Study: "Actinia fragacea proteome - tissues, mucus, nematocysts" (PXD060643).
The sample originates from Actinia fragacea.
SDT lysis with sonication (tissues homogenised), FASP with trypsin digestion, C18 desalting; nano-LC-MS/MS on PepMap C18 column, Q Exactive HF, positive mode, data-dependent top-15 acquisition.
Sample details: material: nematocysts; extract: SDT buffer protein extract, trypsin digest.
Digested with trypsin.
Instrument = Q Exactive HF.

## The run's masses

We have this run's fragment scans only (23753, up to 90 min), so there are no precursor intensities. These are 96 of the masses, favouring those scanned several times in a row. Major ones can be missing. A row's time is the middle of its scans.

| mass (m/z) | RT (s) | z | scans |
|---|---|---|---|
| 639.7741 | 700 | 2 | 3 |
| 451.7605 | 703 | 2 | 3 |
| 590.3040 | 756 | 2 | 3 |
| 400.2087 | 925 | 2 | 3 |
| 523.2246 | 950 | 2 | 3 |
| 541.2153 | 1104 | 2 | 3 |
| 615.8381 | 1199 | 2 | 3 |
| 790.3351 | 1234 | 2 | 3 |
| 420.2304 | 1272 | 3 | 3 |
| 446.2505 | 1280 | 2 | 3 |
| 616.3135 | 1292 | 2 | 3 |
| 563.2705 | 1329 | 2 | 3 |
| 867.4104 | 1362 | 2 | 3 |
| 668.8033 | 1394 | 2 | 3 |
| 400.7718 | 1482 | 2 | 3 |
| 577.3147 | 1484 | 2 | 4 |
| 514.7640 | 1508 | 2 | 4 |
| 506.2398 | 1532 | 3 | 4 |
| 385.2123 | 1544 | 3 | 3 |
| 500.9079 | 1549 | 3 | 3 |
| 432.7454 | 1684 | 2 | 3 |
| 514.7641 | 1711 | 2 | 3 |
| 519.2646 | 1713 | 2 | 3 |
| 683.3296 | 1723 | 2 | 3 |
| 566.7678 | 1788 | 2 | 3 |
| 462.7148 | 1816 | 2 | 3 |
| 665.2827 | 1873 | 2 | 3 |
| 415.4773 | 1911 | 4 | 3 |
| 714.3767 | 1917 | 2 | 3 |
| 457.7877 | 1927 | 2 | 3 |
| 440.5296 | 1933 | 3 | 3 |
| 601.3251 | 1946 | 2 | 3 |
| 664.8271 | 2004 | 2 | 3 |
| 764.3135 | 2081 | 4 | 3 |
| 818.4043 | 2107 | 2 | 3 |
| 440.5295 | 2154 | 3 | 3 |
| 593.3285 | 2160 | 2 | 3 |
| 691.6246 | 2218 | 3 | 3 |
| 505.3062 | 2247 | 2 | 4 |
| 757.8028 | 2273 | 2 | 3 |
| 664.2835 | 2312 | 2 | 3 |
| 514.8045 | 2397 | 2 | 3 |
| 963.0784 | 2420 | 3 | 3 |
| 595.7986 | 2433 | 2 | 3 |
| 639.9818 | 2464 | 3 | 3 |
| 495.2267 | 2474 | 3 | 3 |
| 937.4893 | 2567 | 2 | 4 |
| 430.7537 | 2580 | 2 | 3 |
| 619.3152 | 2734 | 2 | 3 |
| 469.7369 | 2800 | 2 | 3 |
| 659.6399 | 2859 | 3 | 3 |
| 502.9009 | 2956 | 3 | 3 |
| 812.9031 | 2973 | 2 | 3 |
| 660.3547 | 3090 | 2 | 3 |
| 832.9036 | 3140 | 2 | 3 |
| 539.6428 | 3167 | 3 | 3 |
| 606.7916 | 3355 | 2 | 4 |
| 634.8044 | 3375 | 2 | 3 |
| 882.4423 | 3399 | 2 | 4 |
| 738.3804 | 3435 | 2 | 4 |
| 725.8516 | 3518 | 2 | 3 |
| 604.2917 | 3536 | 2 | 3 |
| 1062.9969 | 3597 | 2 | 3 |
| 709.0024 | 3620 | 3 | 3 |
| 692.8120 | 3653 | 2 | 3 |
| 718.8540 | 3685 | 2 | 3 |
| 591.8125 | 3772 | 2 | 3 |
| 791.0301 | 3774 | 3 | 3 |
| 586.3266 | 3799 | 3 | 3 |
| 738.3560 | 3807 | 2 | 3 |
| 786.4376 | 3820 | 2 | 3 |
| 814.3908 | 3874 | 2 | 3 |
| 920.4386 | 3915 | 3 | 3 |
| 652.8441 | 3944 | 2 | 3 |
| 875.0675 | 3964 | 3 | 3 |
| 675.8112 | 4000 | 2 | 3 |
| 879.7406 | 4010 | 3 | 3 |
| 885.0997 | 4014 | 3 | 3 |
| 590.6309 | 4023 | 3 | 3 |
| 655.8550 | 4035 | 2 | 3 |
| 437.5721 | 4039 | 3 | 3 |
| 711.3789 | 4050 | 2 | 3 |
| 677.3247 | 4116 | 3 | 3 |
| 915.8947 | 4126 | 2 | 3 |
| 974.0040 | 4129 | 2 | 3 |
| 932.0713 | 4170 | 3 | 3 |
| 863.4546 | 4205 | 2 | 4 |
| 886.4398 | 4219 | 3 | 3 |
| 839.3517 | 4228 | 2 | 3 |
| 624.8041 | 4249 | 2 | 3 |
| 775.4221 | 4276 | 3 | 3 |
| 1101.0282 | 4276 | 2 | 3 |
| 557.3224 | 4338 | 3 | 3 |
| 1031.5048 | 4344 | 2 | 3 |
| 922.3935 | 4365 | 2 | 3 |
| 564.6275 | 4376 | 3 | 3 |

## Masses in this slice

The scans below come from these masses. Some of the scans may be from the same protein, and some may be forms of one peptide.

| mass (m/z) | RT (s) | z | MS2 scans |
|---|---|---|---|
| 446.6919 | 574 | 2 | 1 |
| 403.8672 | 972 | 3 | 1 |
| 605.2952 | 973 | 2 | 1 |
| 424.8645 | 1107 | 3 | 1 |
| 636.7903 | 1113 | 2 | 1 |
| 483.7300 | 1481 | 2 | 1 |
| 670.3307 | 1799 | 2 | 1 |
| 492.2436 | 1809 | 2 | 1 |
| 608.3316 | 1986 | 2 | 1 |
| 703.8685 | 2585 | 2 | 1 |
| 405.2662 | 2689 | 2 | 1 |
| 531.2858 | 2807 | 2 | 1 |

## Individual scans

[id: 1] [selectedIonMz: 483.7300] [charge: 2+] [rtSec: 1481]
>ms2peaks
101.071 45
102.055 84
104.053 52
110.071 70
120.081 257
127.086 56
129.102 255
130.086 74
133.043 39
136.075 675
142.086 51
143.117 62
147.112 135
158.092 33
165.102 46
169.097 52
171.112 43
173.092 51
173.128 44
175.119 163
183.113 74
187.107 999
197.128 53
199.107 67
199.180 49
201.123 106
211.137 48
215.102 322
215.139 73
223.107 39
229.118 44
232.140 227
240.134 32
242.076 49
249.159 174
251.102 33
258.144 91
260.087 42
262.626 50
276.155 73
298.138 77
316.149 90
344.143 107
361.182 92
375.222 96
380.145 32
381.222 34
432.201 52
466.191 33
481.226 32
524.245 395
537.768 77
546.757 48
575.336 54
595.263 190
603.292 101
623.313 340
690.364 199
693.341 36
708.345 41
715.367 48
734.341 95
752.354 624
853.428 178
Labelled peaks:
175.119  y1 +R
232.140  y2 +G
361.182  y3 +E
524.245  y4 +Y
262.626  y4++
623.313  y5 +V
752.354  y6 +E
215.102  b2 +DV
344.143  b3 +E
158.092  y1-NH3
734.341  y6-H2O
187.107  a2
316.149  a3
201.123  internal-VE-CO
229.118  internal-VE
102.055  Imm-E
136.075  Imm-Y
Best candidate: DVEVYEGR [0.99]
Source protein: Ankyrin-3-like (LOC116290152, A0A6P8H994, Actinia tenebrosa)

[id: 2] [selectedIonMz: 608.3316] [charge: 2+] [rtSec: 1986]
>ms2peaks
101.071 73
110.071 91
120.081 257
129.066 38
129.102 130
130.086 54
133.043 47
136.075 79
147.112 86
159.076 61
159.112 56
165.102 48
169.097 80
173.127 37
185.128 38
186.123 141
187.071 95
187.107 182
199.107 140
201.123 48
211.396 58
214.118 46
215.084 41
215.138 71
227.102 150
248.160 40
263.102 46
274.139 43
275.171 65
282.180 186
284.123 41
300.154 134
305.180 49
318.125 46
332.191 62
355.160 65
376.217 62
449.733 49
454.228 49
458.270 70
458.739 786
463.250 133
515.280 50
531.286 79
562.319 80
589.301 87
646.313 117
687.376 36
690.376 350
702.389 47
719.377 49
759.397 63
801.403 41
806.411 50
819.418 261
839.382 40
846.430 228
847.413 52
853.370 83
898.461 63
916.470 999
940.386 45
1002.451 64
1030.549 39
Labelled peaks:
147.112  y1 +K
248.160  y2 +T
305.180  y3 +G
376.217  y4 +A
463.250  y5 +S
562.319  y6 +V
690.376  y8 +GA
819.418  y9 +E
916.470  y10 +P
458.739  y10++
515.280  y11++ +I
187.107  b2 +VS
129.102  y1-H2O
130.086  y1-NH3
801.403  y9-H2O
898.461  y10-H2O
449.733  y10-H2O++
169.097  b2-H2O
282.180  b3-H2O
159.112  a2
101.071  internal-GA-CO
129.066  internal-GA
159.076  internal-SA
173.127  internal-SI-CO
187.071  internal-EG
199.107  internal-PE-CO
201.123  internal-SI
227.102  internal-PE
284.123  internal-PEG
355.160  internal-PEGA
454.228  internal-PEGAV
Best candidate: VSIPEGAVSAGTK [0.99]
Source protein: Ankyrin-3-like (LOC116290152, A0A6P8H994, Actinia tenebrosa)

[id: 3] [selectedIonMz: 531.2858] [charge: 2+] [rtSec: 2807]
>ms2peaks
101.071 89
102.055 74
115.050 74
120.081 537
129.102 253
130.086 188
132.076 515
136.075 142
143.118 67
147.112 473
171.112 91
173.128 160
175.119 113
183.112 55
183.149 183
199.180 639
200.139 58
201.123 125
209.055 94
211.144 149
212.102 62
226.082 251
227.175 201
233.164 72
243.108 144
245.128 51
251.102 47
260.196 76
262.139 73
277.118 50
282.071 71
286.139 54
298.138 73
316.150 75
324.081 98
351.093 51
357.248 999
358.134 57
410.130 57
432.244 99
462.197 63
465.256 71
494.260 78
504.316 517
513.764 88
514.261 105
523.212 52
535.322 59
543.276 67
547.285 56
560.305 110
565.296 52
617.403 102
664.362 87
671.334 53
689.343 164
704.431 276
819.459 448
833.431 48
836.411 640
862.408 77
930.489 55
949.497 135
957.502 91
Labelled peaks:
147.112  y1 +K
260.196  y2 +I
357.248  y3 +P
504.316  y4 +F
617.403  y5 +I
704.431  y6 +S
819.459  y7 +D
243.108  b2 +NQ
358.134  b3 +D
129.102  y1-H2O
130.086  y1-NH3
930.489  y8-NH3
465.256  y8-H2O++
226.082  b2-NH3
173.128  internal-SI-CO
183.112  internal-SI-H2O
183.149  internal-PI-CO
201.123  internal-SI
211.144  internal-PI
245.128  internal-FP
298.138  internal-DSI-H2O
316.150  internal-DSI
101.071  Imm-Q
120.081  Imm-F
Best candidate: NQDSIFPIK [0.99]
Source protein: Ankyrin-3-like (LOC116290152, A0A6P8H994, Actinia tenebrosa)

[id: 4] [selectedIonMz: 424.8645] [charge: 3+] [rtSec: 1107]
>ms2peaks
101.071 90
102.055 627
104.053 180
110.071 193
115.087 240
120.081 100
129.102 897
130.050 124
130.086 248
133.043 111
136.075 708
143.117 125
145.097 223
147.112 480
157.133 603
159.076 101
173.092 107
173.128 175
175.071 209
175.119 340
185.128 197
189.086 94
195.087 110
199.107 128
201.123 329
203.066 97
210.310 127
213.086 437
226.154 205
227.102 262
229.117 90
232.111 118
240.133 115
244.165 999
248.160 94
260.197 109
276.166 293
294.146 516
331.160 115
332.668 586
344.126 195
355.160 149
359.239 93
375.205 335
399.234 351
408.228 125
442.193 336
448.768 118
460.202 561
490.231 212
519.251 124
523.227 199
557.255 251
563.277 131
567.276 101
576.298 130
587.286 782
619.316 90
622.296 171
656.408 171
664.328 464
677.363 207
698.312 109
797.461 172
Labelled peaks:
147.112  y1 +K
244.165  y2 +P
375.205  y3 +M
490.231  y4 +D
587.286  y5 +P
294.146  y5++
203.066  b2 +DS
331.160  b3 +K
460.202  b4 +E
557.255  b5 +P
129.102  y1-H2O
130.086  y1-NH3
226.154  y2-H2O
698.312  y6-H2O
442.193  b4-H2O
175.071  a2
344.126  internal-PDM
102.055  Imm-E
104.053  Imm-M
Best candidate: DSKEPEPDMPK [0.99]
Source protein: Ankyrin-3-like (LOC116290152, A0A6P8H994, Actinia tenebrosa)

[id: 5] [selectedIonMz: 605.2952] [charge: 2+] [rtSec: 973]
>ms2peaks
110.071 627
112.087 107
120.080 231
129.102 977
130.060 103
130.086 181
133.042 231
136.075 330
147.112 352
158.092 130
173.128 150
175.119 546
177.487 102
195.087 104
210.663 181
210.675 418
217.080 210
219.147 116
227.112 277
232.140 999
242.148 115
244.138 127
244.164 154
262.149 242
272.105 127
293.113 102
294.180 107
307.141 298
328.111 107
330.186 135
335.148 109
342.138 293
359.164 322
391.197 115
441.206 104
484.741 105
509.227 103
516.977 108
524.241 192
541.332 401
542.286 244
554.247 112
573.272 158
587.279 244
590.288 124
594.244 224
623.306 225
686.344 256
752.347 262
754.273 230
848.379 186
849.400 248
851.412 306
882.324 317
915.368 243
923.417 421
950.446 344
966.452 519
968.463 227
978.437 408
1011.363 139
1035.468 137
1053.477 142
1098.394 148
Relative to scan 1, this peptide measures about 243.13 Da heavier. Recurring here: scan 1's y1, y2, y4, y5 and y6. Shifted by that mass: scan 1's b3 to 587.279 (b5 here).
Labelled peaks:
175.119  y1 +R
232.140  y2 +G
524.241  y4 +YE
623.306  y5 +V
752.347  y6 +E
851.412  y7 +V
966.452  y8 +D
244.138  b2 +SR
359.164  b3 +D
587.279  b5 +VE
686.344  b6 +V
849.400  b7 +Y
978.437  b8 +E
1035.468  b9 +G
158.092  y1-NH3
227.112  b2-NH3
342.138  b3-NH3
441.206  b4-NH3
509.227  b9-H2O++
950.446  a8
112.087  Imm-R-NH3
136.075  Imm-Y
Best candidate: SRDVEVYEGR [0.99]
Source protein: Ankyrin-3-like (LOC116290152, A0A6P8H994, Actinia tenebrosa)

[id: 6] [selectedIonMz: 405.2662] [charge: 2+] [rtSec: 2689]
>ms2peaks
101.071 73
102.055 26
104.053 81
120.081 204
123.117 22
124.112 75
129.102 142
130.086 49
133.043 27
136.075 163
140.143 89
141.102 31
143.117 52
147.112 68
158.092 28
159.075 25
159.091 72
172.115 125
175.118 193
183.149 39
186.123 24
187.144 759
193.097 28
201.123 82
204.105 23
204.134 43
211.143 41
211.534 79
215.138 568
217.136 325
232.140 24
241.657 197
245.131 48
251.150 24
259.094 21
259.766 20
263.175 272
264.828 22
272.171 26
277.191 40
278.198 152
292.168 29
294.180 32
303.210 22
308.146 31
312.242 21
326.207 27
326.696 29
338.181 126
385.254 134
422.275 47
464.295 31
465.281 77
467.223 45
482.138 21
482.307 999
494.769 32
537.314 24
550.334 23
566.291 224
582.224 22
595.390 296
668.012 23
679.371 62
Labelled peaks:
175.118  y1 +R
385.254  y3 +PI
482.307  y4 +P
241.657  y4++
595.390  y5 +L
215.138  b2 +TL
158.092  y1-NH3
464.295  y4-H2O
465.281  y4-NH3
187.144  a2
183.149  internal-LP-CO
211.143  internal-LP
Best candidate: TLLPPIR [0.85]; or TLIPPLR [0.10]
Source protein: Ankyrin-3-like (LOC116290152, A0A6P8H994, Actinia tenebrosa)

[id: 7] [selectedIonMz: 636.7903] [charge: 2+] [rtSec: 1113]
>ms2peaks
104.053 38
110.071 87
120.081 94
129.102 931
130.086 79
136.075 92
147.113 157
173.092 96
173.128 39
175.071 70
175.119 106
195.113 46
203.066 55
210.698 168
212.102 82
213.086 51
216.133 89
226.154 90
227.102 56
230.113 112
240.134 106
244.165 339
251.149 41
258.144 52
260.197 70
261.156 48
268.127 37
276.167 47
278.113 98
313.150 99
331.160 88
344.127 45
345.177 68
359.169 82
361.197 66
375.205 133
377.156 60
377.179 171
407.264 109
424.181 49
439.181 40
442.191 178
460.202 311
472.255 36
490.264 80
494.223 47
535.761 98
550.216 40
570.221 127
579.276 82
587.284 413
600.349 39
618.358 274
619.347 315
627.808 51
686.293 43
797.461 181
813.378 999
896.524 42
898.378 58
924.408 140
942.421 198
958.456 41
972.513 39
Same neutral mass as scan 4, at another charge and at about the same time. The peaks in common include that scan's b2, b3, b4, y1, y2, y3 and y5.
Labelled peaks:
147.113  y1 +K
244.165  y2 +P
375.205  y3 +M
587.284  y5 +PD
813.378  y7 +PE
942.421  y8 +E
535.761  y9++ +K
579.276  y10++ +S
203.066  b2 +DS
331.160  b3 +K
460.202  b4 +E
686.293  b6 +PE
898.378  b8 +PD
129.102  y1-H2O
130.086  y1-NH3
226.154  y2-H2O
924.408  y8-H2O
313.150  b3-H2O
442.191  b4-H2O
175.071  a2
213.086  internal-PD
216.133  internal-SK
227.102  internal-EP
240.134  internal-KE-H2O
258.144  internal-KE
344.127  internal-PDM
345.177  internal-SKE
439.181  internal-PEPD
570.221  internal-PEPDM
104.053  Imm-M
Best candidate: DSKEPEPDMPK [0.99]
Source protein: Ankyrin-3-like (LOC116290152, A0A6P8H994, Actinia tenebrosa)

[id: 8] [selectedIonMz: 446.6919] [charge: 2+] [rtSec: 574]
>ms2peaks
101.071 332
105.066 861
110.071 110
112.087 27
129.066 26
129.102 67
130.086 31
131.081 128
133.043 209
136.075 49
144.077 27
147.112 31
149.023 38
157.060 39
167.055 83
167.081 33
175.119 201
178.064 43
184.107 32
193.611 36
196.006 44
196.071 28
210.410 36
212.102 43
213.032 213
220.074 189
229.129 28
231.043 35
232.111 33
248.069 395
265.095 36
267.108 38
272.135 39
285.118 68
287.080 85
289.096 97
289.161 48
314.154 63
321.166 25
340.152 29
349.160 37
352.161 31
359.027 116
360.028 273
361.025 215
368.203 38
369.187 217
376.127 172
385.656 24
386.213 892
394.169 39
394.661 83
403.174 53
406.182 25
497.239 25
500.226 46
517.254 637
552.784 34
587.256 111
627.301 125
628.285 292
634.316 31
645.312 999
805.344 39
Labelled peaks:
175.119  y1 +R
289.161  y2 +N
386.213  y3 +P
517.254  y4 +M
645.312  y5 +Q
805.344  y6 +C(cam)
403.174  y6++
248.069  b2 +SC(cam)
376.127  b3 +Q
272.135  y2-NH3
368.203  y3-H2O
369.187  y3-NH3
500.226  y4-NH3
628.285  y5-NH3
394.661  y6-NH3++
220.074  a2
184.107  internal-PN-CO
212.102  internal-PN
289.096  internal-C(cam)Q
101.071  Imm-Q
112.087  Imm-R-NH3
133.043  Imm-C(cam)
Best candidate: SC(cam)QMPNR [0.99]
Source protein: Ankyrin-3-like (LOC116290152, A0A6P8H994, Actinia tenebrosa)

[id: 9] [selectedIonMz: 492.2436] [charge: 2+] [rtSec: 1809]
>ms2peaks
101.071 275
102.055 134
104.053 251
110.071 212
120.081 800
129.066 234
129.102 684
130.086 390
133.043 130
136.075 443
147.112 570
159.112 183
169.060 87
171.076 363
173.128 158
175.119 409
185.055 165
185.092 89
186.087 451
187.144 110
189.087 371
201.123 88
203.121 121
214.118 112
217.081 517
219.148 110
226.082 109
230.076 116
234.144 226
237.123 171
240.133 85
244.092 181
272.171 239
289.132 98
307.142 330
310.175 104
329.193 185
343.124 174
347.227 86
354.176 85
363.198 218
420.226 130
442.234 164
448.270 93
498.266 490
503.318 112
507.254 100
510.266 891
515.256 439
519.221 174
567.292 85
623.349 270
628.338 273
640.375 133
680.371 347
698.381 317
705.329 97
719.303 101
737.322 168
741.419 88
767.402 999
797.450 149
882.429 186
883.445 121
Labelled peaks:
175.119  y1 +R
363.198  y3 +ST
510.266  y4 +F
623.349  y5 +I
680.371  y6 +G
767.402  y7 +S
882.429  y8 +D
217.081  b2 +TD
343.124  b4-H2O
189.087  a2
120.081  Imm-F
Best candidate: TDSGIFSTR [0.99]
Source protein: Ankyrin-3-like (LOC116290152, A0A6P8H994, Actinia tenebrosa)

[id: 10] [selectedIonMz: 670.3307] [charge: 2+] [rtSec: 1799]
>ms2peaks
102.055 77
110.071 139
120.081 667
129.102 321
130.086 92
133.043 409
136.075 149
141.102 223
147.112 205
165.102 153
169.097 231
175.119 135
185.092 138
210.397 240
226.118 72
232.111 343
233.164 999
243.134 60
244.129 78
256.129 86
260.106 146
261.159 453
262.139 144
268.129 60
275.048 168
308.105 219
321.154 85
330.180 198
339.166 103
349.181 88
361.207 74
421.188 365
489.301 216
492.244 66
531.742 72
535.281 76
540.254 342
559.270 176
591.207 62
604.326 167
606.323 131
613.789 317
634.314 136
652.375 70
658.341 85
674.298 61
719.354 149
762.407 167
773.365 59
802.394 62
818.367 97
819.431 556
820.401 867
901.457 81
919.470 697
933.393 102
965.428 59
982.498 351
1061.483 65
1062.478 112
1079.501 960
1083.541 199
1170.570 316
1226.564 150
Labelled peaks:
147.112  y1 +K
262.139  y2 +D
361.207  y3 +V
489.301  y4 +K
604.326  y5 +D
719.354  y6 +D
820.401  y7 +T
919.470  y8 +V
1079.501  y9 +C(cam)
540.254  y9++
1226.564  y10 +F
613.789  y10++
261.159  b2 +IF
421.188  b3 +C(cam)
129.102  y1-H2O
130.086  y1-NH3
244.129  y2-H2O
802.394  y7-H2O
901.457  y8-H2O
1062.478  y9-NH3
531.742  y9-NH3++
233.164  a2
232.111  internal-C(cam)V-CO
260.106  internal-C(cam)V
308.105  internal-FC(cam)
120.081  Imm-F
133.043  Imm-C(cam)
Best candidate: IFC(cam)VTDDKVDK [0.99]
Source protein: Ankyrin-3-like (LOC116290152, A0A6P8H994, Actinia tenebrosa)

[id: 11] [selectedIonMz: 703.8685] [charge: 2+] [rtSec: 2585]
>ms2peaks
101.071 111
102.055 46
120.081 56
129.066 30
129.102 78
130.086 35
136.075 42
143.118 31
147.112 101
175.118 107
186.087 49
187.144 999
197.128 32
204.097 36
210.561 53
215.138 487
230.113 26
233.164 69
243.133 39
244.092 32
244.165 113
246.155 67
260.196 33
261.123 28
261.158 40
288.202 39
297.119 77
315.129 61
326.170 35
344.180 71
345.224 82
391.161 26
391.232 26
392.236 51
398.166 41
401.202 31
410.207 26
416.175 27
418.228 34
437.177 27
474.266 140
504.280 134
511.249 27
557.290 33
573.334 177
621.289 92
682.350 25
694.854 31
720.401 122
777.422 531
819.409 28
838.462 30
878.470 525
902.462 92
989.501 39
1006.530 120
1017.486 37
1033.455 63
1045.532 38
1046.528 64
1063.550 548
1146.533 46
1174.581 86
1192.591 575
Labelled peaks:
175.118  y1 +R
246.155  y2 +A
345.224  y3 +V
474.266  y4 +E
573.334  y5 +V
720.401  y6 +F
777.422  y7 +G
878.470  y8 +T
1006.530  y9 +Q
1063.550  y10 +G
1192.591  y11 +E
215.138  b2 +TL
344.180  b3 +E
401.202  b4 +G
989.501  y9-NH3
1045.532  y10-H2O
1046.528  y10-NH3
1174.581  y11-H2O
197.128  b2-H2O
326.170  b3-H2O
511.249  b5-H2O
187.144  a2
694.854  precursor-H2O++
186.087  internal-GQ
230.113  internal-QT
243.133  internal-LE
297.119  internal-EGQ-H2O
315.129  internal-EGQ
416.175  internal-EGQT
101.071  Imm-Q
102.055  Imm-E
120.081  Imm-F
Best candidate: TLEGQTGFVEVAR [0.99]
Source protein: Ankyrin-3-like (LOC116290152, A0A6P8H994, Actinia tenebrosa)

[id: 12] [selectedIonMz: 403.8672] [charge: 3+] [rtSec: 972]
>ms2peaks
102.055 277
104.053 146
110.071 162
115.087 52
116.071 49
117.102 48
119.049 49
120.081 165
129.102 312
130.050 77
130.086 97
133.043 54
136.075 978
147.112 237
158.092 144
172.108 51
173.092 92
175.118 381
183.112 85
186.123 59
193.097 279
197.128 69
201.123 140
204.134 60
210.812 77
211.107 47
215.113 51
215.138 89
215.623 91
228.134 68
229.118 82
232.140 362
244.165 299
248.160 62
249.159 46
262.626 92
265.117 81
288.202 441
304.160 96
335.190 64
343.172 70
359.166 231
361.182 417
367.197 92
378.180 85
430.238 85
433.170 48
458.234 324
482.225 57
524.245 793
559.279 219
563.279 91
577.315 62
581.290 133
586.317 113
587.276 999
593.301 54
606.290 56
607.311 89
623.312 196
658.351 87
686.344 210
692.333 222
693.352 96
Same neutral mass as scan 5, at another charge and at about the same time. Shared peaks include scan 5's b3, b5, b6, y1, y2, y4 and y5.
Labelled peaks:
175.118  y1 +R
232.140  y2 +G
361.182  y3 +E
524.245  y4 +Y
262.626  y4++
623.312  y5 +V
359.166  b3 +SRD
458.234  b4 +V
587.276  b5 +E
686.344  b6 +V
158.092  y1-NH3
215.113  y2-NH3
343.172  y3-H2O
606.290  y5-NH3
430.238  a4
559.279  a5
658.351  a6
201.123  internal-VE-CO
211.107  internal-VE-H2O
229.118  internal-VE
102.055  Imm-E
136.075  Imm-Y
Best candidate: SRDVEVYEGR [0.99]
Source protein: Ankyrin-3-like (LOC116290152, A0A6P8H994, Actinia tenebrosa)

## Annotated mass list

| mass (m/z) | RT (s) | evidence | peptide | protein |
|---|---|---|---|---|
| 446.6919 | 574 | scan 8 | SC(cam)QMPNR | Ankyrin-3-like (A0A6P8H994) |
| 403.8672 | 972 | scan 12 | SRDVEVYEGR | Ankyrin-3-like (A0A6P8H994) |
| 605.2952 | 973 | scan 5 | SRDVEVYEGR | Ankyrin-3-like (A0A6P8H994) |
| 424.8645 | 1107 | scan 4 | DSKEPEPDMPK | Ankyrin-3-like (A0A6P8H994) |
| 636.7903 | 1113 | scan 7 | DSKEPEPDMPK | Ankyrin-3-like (A0A6P8H994) |
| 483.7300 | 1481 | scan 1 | DVEVYEGR | Ankyrin-3-like (A0A6P8H994) |
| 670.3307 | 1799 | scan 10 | IFC(cam)VTDDKVDK | Ankyrin-3-like (A0A6P8H994) |
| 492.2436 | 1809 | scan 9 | TDSGIFSTR | Ankyrin-3-like (A0A6P8H994) |
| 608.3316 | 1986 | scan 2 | VSIPEGAVSAGTK | Ankyrin-3-like (A0A6P8H994) |
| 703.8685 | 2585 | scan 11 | TLEGQTGFVEVAR | Ankyrin-3-like (A0A6P8H994) |
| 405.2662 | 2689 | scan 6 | TLLPPIR | Ankyrin-3-like (A0A6P8H994) |
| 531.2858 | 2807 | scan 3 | NQDSIFPIK | Ankyrin-3-like (A0A6P8H994) |

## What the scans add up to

- Scans 1, 2, 3, 4, 5, 6, 7, 8, 9, 10, 11 and 12: 10 peptides of Ankyrin-3-like (LOC116290152, A0A6P8H994, Actinia tenebrosa). These scans cover residues 874-882, 984-990, 1002-1008, 1078-1086, 1130-1142, 1296-1329 and 1468-1478 of its 1627 residues.